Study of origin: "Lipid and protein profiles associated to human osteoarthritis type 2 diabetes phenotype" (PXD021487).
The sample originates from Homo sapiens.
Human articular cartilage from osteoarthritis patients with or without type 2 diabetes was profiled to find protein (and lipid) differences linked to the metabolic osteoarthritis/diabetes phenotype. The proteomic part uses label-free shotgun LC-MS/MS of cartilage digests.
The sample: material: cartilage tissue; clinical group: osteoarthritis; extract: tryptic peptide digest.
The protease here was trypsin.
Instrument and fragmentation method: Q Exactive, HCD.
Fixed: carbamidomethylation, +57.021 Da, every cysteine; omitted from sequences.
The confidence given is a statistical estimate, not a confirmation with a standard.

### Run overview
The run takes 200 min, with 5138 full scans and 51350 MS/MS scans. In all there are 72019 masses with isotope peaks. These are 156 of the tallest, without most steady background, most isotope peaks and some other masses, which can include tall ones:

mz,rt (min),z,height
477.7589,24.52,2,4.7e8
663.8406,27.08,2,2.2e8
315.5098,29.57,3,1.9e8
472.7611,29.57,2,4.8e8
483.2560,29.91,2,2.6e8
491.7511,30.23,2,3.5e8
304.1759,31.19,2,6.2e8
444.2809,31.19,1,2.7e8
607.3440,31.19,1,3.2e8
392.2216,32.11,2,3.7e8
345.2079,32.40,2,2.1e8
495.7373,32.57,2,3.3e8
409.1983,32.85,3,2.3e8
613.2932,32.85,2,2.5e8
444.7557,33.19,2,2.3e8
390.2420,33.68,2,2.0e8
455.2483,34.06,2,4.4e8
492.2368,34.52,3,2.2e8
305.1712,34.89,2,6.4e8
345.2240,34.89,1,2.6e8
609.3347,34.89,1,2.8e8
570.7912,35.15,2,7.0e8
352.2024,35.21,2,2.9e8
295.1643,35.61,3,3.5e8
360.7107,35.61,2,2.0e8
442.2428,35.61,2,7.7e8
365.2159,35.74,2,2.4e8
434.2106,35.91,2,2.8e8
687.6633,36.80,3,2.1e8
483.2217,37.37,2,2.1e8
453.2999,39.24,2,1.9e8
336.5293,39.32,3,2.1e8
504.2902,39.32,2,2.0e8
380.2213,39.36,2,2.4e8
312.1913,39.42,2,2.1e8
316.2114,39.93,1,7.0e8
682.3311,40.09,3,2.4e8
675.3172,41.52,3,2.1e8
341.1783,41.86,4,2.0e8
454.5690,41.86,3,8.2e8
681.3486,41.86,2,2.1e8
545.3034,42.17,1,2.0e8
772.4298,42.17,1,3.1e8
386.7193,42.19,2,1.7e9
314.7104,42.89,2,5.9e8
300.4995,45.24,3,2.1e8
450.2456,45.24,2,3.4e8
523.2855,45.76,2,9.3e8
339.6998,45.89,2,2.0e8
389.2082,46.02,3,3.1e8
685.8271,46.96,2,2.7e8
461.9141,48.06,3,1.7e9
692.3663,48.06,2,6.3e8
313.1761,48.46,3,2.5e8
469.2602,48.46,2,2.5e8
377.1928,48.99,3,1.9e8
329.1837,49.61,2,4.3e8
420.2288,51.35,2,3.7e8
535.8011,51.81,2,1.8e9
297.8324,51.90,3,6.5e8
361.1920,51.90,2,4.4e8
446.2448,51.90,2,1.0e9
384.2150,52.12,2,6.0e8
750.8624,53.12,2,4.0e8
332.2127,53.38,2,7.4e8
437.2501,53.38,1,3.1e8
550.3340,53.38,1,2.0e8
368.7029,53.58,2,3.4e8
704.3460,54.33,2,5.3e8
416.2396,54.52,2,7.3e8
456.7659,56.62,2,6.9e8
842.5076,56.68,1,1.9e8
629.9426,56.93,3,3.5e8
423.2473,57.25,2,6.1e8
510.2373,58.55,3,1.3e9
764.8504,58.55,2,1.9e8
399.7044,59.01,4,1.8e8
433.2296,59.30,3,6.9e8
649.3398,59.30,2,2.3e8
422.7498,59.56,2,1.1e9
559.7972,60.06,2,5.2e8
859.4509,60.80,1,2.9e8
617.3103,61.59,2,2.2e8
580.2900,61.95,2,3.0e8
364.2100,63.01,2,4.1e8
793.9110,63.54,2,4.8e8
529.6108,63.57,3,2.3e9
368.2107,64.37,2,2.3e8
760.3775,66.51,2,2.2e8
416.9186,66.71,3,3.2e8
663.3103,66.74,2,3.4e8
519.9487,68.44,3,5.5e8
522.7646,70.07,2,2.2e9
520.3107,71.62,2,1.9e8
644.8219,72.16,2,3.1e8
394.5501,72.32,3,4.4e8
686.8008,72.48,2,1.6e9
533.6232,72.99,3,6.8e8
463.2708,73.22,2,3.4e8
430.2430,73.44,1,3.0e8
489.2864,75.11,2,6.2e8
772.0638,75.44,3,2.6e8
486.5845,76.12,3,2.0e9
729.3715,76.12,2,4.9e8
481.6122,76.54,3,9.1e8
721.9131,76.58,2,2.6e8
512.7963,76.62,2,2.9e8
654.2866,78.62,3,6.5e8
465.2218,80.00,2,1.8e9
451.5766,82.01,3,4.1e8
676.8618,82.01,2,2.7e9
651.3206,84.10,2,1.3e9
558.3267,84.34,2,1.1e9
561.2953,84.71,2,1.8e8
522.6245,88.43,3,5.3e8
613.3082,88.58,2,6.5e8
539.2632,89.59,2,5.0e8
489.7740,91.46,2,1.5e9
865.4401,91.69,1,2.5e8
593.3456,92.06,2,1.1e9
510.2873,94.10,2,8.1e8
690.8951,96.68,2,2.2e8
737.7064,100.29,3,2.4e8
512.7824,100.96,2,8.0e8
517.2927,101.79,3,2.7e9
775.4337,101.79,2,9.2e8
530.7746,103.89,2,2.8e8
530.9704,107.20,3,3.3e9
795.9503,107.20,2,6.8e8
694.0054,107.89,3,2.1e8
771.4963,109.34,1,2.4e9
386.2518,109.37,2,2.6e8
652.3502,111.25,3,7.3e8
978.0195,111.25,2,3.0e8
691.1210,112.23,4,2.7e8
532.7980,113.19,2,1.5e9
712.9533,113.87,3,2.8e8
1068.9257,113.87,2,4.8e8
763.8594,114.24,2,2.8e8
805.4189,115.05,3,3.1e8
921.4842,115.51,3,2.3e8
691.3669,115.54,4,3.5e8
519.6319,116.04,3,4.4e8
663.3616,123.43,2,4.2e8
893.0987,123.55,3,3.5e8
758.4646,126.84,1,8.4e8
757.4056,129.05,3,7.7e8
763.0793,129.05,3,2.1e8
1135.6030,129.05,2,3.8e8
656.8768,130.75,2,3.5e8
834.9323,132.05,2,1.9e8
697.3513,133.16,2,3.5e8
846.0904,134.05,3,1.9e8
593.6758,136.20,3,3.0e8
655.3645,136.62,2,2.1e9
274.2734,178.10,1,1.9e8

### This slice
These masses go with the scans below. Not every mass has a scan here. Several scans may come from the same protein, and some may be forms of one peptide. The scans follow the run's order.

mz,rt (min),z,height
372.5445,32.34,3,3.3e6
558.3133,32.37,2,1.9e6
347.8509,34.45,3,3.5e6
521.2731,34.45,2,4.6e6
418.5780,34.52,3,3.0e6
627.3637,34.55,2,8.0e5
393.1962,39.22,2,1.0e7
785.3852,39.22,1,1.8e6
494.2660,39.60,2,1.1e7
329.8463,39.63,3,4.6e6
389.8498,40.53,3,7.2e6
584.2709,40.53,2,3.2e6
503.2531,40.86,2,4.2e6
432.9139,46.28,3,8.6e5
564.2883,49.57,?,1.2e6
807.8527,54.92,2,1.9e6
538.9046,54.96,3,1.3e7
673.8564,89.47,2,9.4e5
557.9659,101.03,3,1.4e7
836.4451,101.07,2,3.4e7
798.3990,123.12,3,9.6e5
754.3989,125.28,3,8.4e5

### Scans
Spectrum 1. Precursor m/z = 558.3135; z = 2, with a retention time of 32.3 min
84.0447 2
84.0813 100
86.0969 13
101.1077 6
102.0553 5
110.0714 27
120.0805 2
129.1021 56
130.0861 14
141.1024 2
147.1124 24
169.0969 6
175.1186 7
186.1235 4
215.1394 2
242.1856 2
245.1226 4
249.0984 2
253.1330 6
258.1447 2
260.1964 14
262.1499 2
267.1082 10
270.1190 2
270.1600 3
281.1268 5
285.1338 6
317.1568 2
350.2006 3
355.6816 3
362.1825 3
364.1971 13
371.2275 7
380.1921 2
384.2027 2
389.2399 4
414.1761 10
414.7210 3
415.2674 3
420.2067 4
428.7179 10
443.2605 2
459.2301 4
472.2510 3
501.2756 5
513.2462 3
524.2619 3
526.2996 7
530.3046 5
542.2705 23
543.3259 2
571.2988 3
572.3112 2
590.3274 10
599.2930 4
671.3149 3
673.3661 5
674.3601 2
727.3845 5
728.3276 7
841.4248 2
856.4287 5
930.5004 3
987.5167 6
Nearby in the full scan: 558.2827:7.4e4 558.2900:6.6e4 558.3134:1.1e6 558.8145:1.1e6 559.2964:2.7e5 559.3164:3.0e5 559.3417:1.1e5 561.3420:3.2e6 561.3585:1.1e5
Matched peaks:
147.1124	y1+ +K
260.1964	y2+ +I
389.2399	y3+ +E
526.2996	y4+ +H
673.3661	y5+ +F
930.5004	y8+ +SAV
987.5167	y9+ +G
186.1235	b2+ +KG
443.2605	b5+ +SAV
590.3274	b6+ +F
727.3845	b7+ +H
364.1971	b7++
856.4287	b8+ +E
428.7179	b8++
129.1021	y1-H2O+
130.0861	y1-NH3+
242.1856	y2-H2O+
371.2275	y3-H2O+
169.0969	b2-NH3+
355.6816	b7-NH3++
420.2067	b8-NH3++
101.1077	a1+
415.2674	a5+
258.1447	SAV internal
362.1825	HEI-H2O internal
380.1921	HEI internal
384.2027	VFH internal
414.1761	FHE internal
513.2462	VFHE internal
84.0447	Imm-E-H2O
84.0813	Imm-K-NH3
86.0969	Imm-L/I
102.0553	Imm-E
110.0714	Imm-H
120.0805	Imm-F
What it could be:
1. KGSAVFHEIK	99%
Protein: Cartilage intermediate layer protein 1 (CILP, O75339)

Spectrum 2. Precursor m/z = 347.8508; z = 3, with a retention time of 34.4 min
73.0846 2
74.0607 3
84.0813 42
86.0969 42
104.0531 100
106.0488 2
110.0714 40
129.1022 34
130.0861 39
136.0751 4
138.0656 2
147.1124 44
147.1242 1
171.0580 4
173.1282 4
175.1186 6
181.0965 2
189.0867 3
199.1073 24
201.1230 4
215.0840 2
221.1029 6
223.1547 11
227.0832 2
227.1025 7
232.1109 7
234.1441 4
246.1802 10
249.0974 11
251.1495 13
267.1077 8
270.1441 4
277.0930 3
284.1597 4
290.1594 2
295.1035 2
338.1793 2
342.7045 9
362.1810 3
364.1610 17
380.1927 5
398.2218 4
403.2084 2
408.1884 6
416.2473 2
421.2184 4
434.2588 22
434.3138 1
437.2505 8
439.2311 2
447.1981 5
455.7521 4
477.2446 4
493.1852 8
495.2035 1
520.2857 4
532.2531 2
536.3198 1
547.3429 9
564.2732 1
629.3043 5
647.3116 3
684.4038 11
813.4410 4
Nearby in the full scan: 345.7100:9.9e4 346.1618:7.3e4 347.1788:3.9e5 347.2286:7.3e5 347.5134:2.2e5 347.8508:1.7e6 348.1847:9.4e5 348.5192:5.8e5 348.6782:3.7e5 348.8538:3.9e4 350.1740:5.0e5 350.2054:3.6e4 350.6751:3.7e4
Matched peaks:
147.1124	y1+ +K
74.0607	y1++
246.1802	y2+ +V
434.2588	y4+ +ST
547.3429	y5+ +I
684.4038	y6+ +H
342.7045	y6++
813.4410	y7+ +E
455.7521	y8++ +P
495.2035	b4+
129.1022	y1-H2O+
130.0861	y1-NH3+
416.2473	y4-H2O+
398.2218	y7-H2O++
173.1282	IS-CO internal
189.0867	ST internal
199.1073	PE-CO internal
201.1230	IS internal
223.1547	HI-CO internal
227.1025	PE internal
249.0974	EH-H2O internal
251.1495	HI internal
267.1077	EH internal
338.1793	HIS internal
362.1810	EHI-H2O internal
364.1610	PEH internal
380.1927	EHI internal
439.2311	HIST internal
477.2446	PEHI internal
564.2732	PEHIS internal
84.0813	Imm-K-NH3
86.0969	Imm-L/I
104.0531	Imm-M
110.0714	Imm-H
What it could be:
1. MPEHISTVK	99%
Protein: Cartilage intermediate layer protein 1 (CILP, O75339)

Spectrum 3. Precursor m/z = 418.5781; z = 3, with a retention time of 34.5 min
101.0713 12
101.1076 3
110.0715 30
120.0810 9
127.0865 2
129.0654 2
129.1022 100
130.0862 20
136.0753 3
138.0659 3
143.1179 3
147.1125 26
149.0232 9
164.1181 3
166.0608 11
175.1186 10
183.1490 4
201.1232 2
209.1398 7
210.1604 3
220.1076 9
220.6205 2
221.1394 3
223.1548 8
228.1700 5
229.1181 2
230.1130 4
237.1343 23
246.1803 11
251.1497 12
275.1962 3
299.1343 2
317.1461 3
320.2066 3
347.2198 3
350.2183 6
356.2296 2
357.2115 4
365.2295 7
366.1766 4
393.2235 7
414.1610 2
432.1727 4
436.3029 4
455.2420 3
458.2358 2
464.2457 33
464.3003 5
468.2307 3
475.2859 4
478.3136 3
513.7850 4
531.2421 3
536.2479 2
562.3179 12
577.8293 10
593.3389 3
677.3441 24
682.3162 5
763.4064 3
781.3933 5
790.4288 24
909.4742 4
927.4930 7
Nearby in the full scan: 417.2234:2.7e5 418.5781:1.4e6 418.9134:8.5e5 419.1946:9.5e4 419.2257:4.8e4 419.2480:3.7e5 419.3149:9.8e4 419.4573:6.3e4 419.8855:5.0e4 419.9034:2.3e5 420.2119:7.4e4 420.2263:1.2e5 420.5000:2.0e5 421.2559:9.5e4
Matched peaks:
147.1125	y1+ +K
246.1803	y2+ +V
475.2859	y4+ +TQ
562.3179	y5+ +S
677.3441	y6+ +D
790.4288	y7+ +L
927.4930	y8+ +H
464.2457	y8++
513.7850	y9++ +V
577.8293	y10++ +K
228.1700	b2+ +VK
464.3003	b4+ +VH
129.1022	y1-H2O+
130.0862	y1-NH3+
356.2296	y3-H2O+
357.2115	y3-NH3+
909.4742	y8-H2O+
455.2420	y8-H2O++
210.1604	b2-H2O+
436.3029	a4+
201.1232	LD-CO internal
209.1398	VH-CO internal
223.1548	HL-CO internal
229.1181	LD internal
230.1130	TQ internal
237.1343	VH internal
251.1497	HL internal
299.1343	STQ-H2O internal
317.1461	STQ internal
350.2183	VHL internal
365.2295	KVH internal
366.1766	HLD internal
432.1727	DSTQ internal
478.3136	KVHL internal
101.0713	Imm-Q
101.1076	Imm-K
110.0715	Imm-H
What it could be:
1. VKVHLDSTQVK	99%
Protein: Cartilage intermediate layer protein 1 (CILP, O75339)

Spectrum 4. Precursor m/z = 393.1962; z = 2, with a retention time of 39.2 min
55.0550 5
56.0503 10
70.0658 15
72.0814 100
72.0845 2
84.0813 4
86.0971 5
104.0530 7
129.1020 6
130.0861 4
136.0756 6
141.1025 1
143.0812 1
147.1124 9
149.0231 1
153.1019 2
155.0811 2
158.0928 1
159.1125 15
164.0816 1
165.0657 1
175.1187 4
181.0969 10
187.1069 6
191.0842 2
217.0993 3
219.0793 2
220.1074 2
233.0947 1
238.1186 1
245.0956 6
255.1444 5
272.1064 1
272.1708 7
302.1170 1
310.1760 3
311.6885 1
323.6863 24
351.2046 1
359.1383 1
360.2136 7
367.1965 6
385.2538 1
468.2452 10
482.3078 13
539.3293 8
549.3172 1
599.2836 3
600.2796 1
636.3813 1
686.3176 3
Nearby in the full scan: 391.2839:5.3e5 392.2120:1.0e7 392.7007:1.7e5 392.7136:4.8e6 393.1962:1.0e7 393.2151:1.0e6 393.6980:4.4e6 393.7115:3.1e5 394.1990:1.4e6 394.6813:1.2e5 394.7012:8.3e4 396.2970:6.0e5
Matched peaks:
147.1124	y1+ +K
310.1760	y2+ +Y
367.1965	y3+ +G
468.2452	y4+ +T
599.2836	y5+ +M
686.3176	y6+ +S
187.1069	b2+ +VS
129.1020	y1-H2O+
130.0861	y1-NH3+
159.1125	a2+
191.0842	SM-CO internal
219.0793	SM internal
233.0947	MT internal
72.0814	Imm-V
84.0813	Imm-K-NH3
104.0530	Imm-M
136.0756	Imm-Y
What it could be:
1. VSMTGYK	99%
Protein: Cartilage intermediate layer protein 1 (CILP, O75339)
Probably co-isolated: M[Oxidation]PGPLPR (2+), giving y1+ 175.1187, b2+ 245.0956, y2+ 272.1708, b3+ 302.1170, y3+ 385.2538, y4+ 482.3078, y5+ 539.3293, y6+ 636.3813

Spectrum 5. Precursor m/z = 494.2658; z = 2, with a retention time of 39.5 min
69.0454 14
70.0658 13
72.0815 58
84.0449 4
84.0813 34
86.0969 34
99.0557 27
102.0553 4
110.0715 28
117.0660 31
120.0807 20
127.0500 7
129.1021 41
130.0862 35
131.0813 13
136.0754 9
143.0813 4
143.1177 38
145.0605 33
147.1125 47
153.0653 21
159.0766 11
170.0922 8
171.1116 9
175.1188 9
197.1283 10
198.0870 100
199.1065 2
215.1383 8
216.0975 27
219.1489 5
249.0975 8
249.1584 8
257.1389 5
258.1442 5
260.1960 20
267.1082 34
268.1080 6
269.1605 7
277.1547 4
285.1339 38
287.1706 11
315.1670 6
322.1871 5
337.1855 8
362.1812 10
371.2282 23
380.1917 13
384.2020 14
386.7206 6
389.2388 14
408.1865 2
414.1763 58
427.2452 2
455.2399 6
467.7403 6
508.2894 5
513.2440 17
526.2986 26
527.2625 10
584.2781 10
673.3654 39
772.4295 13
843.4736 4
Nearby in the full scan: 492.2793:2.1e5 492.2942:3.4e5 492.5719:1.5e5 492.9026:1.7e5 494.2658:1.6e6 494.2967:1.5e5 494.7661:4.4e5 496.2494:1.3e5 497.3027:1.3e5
Relative to scan 1, the neutral mass is about 128.10 Da lighter. The peaks in common include that scan's y1+, y2+, y3+, y4+ and y5+. Shifted by that mass: scan 1's b5+ to 315.1670 (b4+ here).
Matched peaks:
147.1125	y1+ +K
260.1960	y2+ +I
389.2388	y3+ +E
526.2986	y4+ +H
673.3654	y5+ +F
337.1855	y5++
772.4295	y6+ +V
386.7206	y6++
843.4736	y7+ +A
145.0605	b2+ +GS
216.0975	b3+ +A
315.1670	b4+ +V
129.1021	y1-H2O+
130.0862	y1-NH3+
371.2282	y3-H2O+
508.2894	y4-H2O+
127.0500	b2-H2O+
198.0870	b3-H2O+
117.0660	a2+
287.1706	a4+
131.0813	SA-CO internal
143.1177	AV-CO internal
159.0766	SA internal
171.1116	AV internal
249.0975	HE-H2O internal
257.1389	FH-CO internal
258.1442	SAV internal
267.1082	HE internal
285.1339	FH internal
362.1812	HEI-H2O internal
380.1917	HEI internal
384.2020	VFH internal
414.1763	FHE internal
455.2399	AVFH internal
513.2440	VFHE internal
527.2625	FHEI internal
72.0815	Imm-V
84.0449	Imm-E-H2O
84.0813	Imm-K-NH3
86.0969	Imm-L/I
102.0553	Imm-E
110.0715	Imm-H
120.0807	Imm-F
What it could be:
1. GSAVFHEIK	99%
Protein: Cartilage intermediate layer protein 1 (CILP, O75339)

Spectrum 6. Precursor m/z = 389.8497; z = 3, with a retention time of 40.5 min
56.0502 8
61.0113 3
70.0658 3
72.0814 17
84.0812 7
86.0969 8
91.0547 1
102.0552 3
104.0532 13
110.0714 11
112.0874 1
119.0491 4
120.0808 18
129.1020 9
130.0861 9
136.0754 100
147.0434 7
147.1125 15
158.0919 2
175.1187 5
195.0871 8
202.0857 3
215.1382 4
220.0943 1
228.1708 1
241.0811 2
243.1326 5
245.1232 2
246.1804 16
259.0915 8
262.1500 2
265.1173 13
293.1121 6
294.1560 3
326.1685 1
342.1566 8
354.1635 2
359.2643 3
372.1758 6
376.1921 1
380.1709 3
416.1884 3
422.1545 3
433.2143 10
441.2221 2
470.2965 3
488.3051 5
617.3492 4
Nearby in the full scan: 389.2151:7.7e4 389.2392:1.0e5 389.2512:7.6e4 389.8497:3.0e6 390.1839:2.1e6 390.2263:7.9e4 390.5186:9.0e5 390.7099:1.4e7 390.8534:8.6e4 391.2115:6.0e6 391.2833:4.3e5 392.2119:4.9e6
Matched peaks:
175.1187	y1+ +R
262.1500	y2+ +S
376.1921	y3+ +N
433.2143	y4+ +G
342.1566	b3+ +FGH
441.2221	b4+ +V
158.0919	y1-NH3+
245.1232	y2-NH3+
416.1884	y4-NH3+
195.0871	GH internal
294.1560	GHV internal
72.0814	Imm-V
104.0532	Imm-M
110.0714	Imm-H
112.0874	Imm-R-NH3
120.0808	Imm-F
136.0754	Imm-Y
What it could be:
1. FGHVYMGNSR	99%
Protein: Cartilage intermediate layer protein 1 (CILP, O75339)

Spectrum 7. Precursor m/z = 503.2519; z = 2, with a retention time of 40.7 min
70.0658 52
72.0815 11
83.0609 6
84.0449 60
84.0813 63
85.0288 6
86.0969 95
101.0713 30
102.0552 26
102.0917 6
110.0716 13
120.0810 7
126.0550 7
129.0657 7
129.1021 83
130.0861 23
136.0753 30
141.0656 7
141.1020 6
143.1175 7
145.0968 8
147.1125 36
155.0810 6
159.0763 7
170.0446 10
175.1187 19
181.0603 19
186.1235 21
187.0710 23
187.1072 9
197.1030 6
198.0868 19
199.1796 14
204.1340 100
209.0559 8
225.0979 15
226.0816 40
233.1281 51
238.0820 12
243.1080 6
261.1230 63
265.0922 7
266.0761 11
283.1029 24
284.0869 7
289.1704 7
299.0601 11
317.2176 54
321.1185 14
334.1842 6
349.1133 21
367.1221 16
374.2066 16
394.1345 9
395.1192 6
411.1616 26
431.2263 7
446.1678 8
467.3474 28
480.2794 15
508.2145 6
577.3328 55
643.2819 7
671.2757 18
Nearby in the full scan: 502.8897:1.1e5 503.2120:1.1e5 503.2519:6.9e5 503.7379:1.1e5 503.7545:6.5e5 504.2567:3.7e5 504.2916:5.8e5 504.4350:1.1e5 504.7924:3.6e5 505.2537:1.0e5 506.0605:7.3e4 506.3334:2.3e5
Matched peaks:
147.1125	y1+ +K
204.1340	y2+ +G
317.2176	y3+ +I
480.2794	y4+ +Y
577.3328	y5+ +P
289.1704	y5++
243.1080	b2+ +QN
129.1021	y1-H2O+
130.0861	y1-NH3+
186.1235	y2-H2O+
187.1072	y2-NH3+
225.0979	b2-H2O+
226.0816	b2-NH3+
283.1029	b3-NH3+
411.1616	b4-H2O+
508.2145	b5-H2O+
671.2757	b6-H2O+
101.0713	a1+
159.0763	GE-CO internal
187.0710	GE internal
233.1281	PY-CO internal
261.1230	PY internal
374.2066	PYI internal
431.2263	PYIG internal
70.0658	Imm-P
84.0449	Imm-E-H2O
84.0813	Imm-K-NH3
86.0969	Imm-L/I
102.0552	Imm-E
136.0753	Imm-Y
What it could be:
1. QNGEPYIGK	99%
Protein: Cartilage intermediate layer protein 1 (CILP, O75339)

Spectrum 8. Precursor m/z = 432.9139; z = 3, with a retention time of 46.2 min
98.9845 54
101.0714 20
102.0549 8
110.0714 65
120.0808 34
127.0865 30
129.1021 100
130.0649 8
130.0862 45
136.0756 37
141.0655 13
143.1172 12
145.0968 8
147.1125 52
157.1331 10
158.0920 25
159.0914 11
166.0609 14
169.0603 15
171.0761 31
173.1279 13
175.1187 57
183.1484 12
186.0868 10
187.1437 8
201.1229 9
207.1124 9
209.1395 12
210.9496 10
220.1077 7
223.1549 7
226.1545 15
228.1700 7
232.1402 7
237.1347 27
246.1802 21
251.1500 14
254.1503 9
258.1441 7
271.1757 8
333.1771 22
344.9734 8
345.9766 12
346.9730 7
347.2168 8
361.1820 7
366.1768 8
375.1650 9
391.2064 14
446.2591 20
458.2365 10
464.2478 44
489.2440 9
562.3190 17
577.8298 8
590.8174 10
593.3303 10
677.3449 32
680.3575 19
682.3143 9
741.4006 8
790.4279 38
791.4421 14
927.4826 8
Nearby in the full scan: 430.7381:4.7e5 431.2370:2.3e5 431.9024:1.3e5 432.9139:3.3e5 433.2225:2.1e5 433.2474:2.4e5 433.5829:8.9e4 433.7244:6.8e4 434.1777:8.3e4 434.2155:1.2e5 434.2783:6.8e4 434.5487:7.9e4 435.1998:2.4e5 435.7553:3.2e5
Against scan 3, this peptide measures about 43.01 Da heavier. The peaks in common include scan 3's y1+, y2+, y5+, y6+, y7+, y8+ and y8++. Moved by the same mass: that scan's b2+ to 271.1757.
Matched peaks:
147.1125	y1+ +K
246.1802	y2+ +V
562.3190	y5+ +STQ
677.3449	y6+ +D
790.4279	y7+ +L
927.4826	y8+ +H
464.2478	y8++
271.1757	b2+ +VK[Carbamyl]
129.1021	y1-H2O+
130.0862	y1-NH3+
228.1700	y2-H2O+
590.8174	y10-NH3++
254.1503	b2-NH3+
127.0865	b2-H2O++
366.1768	HLD internal
101.0714	Imm-Q
110.0714	Imm-H
What it could be:
1. VK[Carbamyl]VHLDSTQVK	70%
2. [Carbamyl]-VKVHLDSTQVK	15%
Protein: Cartilage intermediate layer protein 1 (CILP, O75339)

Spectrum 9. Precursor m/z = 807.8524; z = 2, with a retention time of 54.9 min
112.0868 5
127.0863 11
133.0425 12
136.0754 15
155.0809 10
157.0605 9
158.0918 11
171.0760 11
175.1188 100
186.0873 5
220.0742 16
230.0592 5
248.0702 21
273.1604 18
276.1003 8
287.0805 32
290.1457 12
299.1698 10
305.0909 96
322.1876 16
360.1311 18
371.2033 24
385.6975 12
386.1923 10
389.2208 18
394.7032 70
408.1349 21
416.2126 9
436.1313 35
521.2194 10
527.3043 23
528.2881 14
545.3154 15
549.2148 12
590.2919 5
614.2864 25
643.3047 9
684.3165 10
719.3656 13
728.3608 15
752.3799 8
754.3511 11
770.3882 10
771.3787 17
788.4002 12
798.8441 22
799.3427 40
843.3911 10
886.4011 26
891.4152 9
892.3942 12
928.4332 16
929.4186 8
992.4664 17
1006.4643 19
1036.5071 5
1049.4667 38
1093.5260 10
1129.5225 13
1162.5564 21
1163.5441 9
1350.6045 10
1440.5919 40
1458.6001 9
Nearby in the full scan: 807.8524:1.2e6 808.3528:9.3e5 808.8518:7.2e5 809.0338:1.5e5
Matched peaks:
175.1188	y1+ +R
290.1457	y2+ +D
545.3154	y4+ +RV
788.4002	y6+ +QD
394.7032	y6++
590.2919	y9++ +LYD
684.3165	y11++ +GM
248.0702	b2+ +CS
305.0909	b3+ +G
436.1313	b4+ +M
549.2148	b5+ +L
1440.5919	b12+
158.0918	y1-NH3+
371.2033	y3-H2O+
527.3043	y4-H2O+
528.2881	y4-NH3+
770.3882	y6-H2O+
771.3787	y6-NH3+
385.6975	y6-H2O++
386.1923	y6-NH3++
886.4011	y7-NH3+
1049.4667	y8-NH3+
1162.5564	y9-NH3+
1350.6045	y11-NH3+
230.0592	b2-H2O+
287.0805	b3-H2O+
133.0425	a1+
220.0742	a2+
408.1349	a4+
521.2194	a5+
798.8441	parent-H2O++
799.3427	parent-NH3++
276.1003	SGM internal
112.0868	Imm-R-NH3
136.0754	Imm-Y
What it could be:
1. CSGMLYDQDRVDR	99%
Protein: Cartilage intermediate layer protein 1 (CILP, O75339)

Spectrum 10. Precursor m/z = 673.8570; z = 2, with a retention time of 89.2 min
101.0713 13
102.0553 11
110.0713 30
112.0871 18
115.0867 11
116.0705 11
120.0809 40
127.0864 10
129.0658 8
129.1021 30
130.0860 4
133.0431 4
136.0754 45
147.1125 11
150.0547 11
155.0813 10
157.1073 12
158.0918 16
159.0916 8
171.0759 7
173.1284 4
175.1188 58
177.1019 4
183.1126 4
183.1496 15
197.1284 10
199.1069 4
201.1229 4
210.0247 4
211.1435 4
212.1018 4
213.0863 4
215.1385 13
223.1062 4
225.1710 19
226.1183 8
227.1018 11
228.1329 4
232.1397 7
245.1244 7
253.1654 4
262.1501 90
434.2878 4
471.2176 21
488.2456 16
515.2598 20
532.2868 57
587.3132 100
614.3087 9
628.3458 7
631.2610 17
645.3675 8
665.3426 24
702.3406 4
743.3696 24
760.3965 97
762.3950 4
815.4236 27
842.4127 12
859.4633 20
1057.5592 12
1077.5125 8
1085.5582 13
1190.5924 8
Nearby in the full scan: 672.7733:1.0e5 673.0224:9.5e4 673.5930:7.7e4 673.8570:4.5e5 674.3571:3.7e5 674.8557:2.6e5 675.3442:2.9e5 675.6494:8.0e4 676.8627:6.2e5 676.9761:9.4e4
Matched peaks:
175.1188	y1+ +R
262.1501	y2+ +S
488.2456	y4+ +PE
587.3132	y5+ +V
702.3406	y6+ +D
815.4236	y7+ +L
1077.5125	y9+ +FN[Deamidated]
1190.5924	y10+ +L
532.2868	b4+
645.3675	b5+ +L
760.3965	b6+ +D
859.4633	b7+ +V
1085.5582	b9+ +PE
157.1073	y1-H2O+
158.0918	y1-NH3+
245.1244	y2-NH3+
471.2176	y4-NH3+
253.1654	b2-NH3+
515.2598	b4-NH3+
628.3458	b5-NH3+
743.3696	b6-NH3+
1057.5592	a9+
665.3426	parent-NH3++
197.1284	VP internal
199.1069	PE-CO internal
227.1018	PE internal
102.0553	Imm-E
112.0871	Imm-R-NH3
120.0809	Imm-F
What it could be:
1. RLFN[Deamidated]LDVPESR	98%
Protein: Cartilage intermediate layer protein 1 (CILP, O75339)

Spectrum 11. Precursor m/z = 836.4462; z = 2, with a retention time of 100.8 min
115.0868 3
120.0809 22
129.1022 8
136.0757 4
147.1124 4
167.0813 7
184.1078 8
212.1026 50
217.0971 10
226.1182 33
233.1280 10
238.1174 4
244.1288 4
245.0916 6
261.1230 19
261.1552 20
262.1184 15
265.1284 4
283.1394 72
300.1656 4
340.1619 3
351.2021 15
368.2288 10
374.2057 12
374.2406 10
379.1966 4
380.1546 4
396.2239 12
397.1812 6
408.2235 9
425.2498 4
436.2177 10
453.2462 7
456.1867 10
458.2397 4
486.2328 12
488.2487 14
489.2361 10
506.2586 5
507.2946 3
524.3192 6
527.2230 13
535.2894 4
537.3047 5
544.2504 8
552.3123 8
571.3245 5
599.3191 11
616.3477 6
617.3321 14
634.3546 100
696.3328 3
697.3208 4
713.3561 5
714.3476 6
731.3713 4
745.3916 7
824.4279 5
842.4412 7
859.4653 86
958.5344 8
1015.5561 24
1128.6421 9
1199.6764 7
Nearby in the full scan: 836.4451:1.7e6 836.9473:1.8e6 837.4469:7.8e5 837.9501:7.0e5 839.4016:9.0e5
Matched peaks:
147.1124	y1+ +K
261.1552	y2+ +N
374.2406	y3+ +L
537.3047	y4+ +Y
634.3546	y5+ +P
859.4653	y7+ +PQ
958.5344	y8+ +V
1015.5561	y9+ +G
1128.6421	y10+ +I
1199.6764	y11+ +A
262.1184	b2+ +FN
544.2504	b5+ +PNA
129.1022	y1-H2O+
244.1288	y2-NH3+
617.3321	y5-NH3+
745.3916	y6-NH3+
842.4412	y7-NH3+
245.0916	b2-NH3+
456.1867	b4-NH3+
527.2230	b5-NH3+
184.1078	NP-CO internal
212.1026	NP internal
226.1182	PQ internal
233.1280	PY-CO internal
261.1230	PY internal
283.1394	PNA internal
374.2057	PYL internal
396.2239	PNAI internal
397.1812	NPNA internal
453.2462	PNAIG internal
486.2328	PQPY internal
488.2487	PYLN internal
552.3123	PNAIGV internal
599.3191	PQPYL internal
713.3561	PQPYLN internal
120.0809	Imm-F
136.0757	Imm-Y
What it could be:
1. FNPNAIGVPQPYLNK	99%
Protein: Cartilage intermediate layer protein 1 (CILP, O75339)

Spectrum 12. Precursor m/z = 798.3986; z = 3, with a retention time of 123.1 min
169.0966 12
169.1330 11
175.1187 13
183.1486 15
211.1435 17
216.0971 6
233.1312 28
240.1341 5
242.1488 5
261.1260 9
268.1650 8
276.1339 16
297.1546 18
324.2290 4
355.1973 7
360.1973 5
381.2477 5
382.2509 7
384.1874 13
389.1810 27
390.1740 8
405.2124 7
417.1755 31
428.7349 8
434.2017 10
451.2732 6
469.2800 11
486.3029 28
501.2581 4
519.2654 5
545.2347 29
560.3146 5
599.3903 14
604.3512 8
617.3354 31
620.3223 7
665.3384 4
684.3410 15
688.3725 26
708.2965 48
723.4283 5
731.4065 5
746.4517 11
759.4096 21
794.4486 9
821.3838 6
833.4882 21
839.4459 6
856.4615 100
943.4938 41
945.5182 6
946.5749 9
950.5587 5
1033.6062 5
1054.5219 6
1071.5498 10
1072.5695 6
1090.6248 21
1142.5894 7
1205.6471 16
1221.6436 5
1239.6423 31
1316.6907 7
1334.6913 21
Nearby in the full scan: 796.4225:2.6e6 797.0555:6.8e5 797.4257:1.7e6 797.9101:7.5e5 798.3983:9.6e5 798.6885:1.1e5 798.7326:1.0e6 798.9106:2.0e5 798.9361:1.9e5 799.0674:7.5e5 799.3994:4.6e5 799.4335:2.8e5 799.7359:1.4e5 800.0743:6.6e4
Matched peaks:
175.1187	y1+ +R
360.1973	y3+ +QG
560.3146	y5+ +TV
617.3354	y6+ +G
688.3725	y7+ +A
759.4096	y8+ +A
856.4615	y9+ +P
428.7349	y9++
943.4938	y10+ +S
1071.5498	y11+ +Q
1142.5894	y12+ +A
1239.6423	y13+ +P
620.3223	y13++
216.0971	b2+ +QS
434.2017	b4+ +AF
1054.5219	y11-NH3+
417.1755	b4-NH3+
545.2347	b5-NH3+
708.2965	b6-NH3+
821.3838	b7-NH3+
169.0966	PA internal
240.1341	PAA internal
242.1488	LQ internal
276.1339	FQ internal
297.1546	PAQ internal
384.1874	PAQS internal
405.2124	QYL internal
What it could be:
1. QSAFQYLQSTPAQSPAAGTVQGR	99%
Protein: Cartilage intermediate layer protein 1 (CILP, O75339)

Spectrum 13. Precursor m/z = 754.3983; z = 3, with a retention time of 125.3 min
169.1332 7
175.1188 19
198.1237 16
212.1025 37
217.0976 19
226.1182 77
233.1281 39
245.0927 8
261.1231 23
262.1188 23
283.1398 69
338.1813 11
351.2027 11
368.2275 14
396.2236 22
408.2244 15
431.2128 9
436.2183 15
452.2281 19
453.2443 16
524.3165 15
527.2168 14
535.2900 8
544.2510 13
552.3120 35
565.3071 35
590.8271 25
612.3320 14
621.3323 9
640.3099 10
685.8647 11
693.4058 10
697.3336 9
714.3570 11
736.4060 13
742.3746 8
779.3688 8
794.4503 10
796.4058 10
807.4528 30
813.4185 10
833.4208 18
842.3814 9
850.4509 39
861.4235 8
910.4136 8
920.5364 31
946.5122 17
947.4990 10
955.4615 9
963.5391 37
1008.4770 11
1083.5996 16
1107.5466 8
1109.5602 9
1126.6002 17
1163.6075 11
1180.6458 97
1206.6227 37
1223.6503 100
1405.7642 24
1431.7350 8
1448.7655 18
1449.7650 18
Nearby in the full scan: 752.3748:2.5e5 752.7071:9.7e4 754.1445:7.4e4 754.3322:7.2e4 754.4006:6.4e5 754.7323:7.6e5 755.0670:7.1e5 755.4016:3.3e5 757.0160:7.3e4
Compared with scan 11, this peptide measures about 589.30 Da heavier. Recurring here: scan 11's b2+ and b5+. Moved by the same mass: that scan's y1+ to 736.4060 (y5+ here), y2+ to 850.4509 (y6+ here), y3+ to 963.5391 (y7+ here), y4+ to 1126.6002 (y8+ here), y5+ to 1223.6503 (y9+ here).
Matched peaks:
175.1188	y1+ +R
338.1813	y2+ +Y
452.2281	y3+ +N
565.3071	y4+ +L
736.4060	y5+ +K[Carbamyl]
850.4509	y6+ +N
963.5391	y7+ +L
1126.6002	y8+ +Y
1223.6503	y9+ +P
612.3320	y9++
1448.7655	y11+ +PQ
262.1188	b2+ +FN
544.2510	b5+ +PNA
714.3570	b7+ +IG
813.4185	b8+ +V
833.4208	y6-NH3+
946.5122	y7-NH3+
1206.6227	y9-NH3+
1431.7350	y11-NH3+
245.0927	b2-NH3+
640.3099	b6-NH3+
697.3336	b7-NH3+
796.4058	b8-NH3+
283.1398	PNA internal
396.2236	PNAI internal
453.2443	PNAIG internal
552.3120	PNAIGV internal
1449.7650	y11+ iso1
What it could be:
1. FNPNAIGVPQPYLNK[Carbamyl]LNYR	90%
Protein: Cartilage intermediate layer protein 1 (CILP, O75339)

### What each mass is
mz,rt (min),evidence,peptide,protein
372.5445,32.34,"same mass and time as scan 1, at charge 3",KGSAVFHEIK,CILP
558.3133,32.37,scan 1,KGSAVFHEIK,CILP
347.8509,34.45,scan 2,MPEHISTVK,CILP
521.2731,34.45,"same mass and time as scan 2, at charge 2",MPEHISTVK,CILP
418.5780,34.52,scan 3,VKVHLDSTQVK,CILP
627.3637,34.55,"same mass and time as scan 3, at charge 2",VKVHLDSTQVK,CILP
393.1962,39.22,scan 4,VSMTGYK,CILP
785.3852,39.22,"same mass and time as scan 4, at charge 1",VSMTGYK,CILP
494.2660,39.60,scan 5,GSAVFHEIK,CILP
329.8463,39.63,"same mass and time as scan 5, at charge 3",GSAVFHEIK,CILP
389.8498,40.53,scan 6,FGHVYMGNSR,CILP
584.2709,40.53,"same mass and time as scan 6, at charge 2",FGHVYMGNSR,CILP
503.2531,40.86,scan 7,QNGEPYIGK,CILP
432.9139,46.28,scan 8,VK[Carbamyl]VHLDSTQVK (site uncertain),CILP
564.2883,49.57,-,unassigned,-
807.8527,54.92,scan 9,CSGMLYDQDRVDR,CILP
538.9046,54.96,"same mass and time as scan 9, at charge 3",CSGMLYDQDRVDR,CILP
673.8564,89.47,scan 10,RLFN[Deamidated]LDVPESR,CILP
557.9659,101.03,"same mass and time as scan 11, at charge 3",FNPNAIGVPQPYLNK,CILP
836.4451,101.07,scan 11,FNPNAIGVPQPYLNK,CILP
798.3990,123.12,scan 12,QSAFQYLQSTPAQSPAAGTVQGR,CILP
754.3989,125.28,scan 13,FNPNAIGVPQPYLNK[Carbamyl]LNYR,CILP

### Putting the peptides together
- Scans 1, 2, 3, 4, 5, 6, 7, 8, 9, 10, 11, 12 and 13: 12 peptides of Cartilage intermediate layer protein 1 (CILP, O75339). These scans cover residues 507-523, 560-569, 611-619, 678-697, 740-750, 842-860, 1010-1022 and 1127-1149 of its 1184 residues.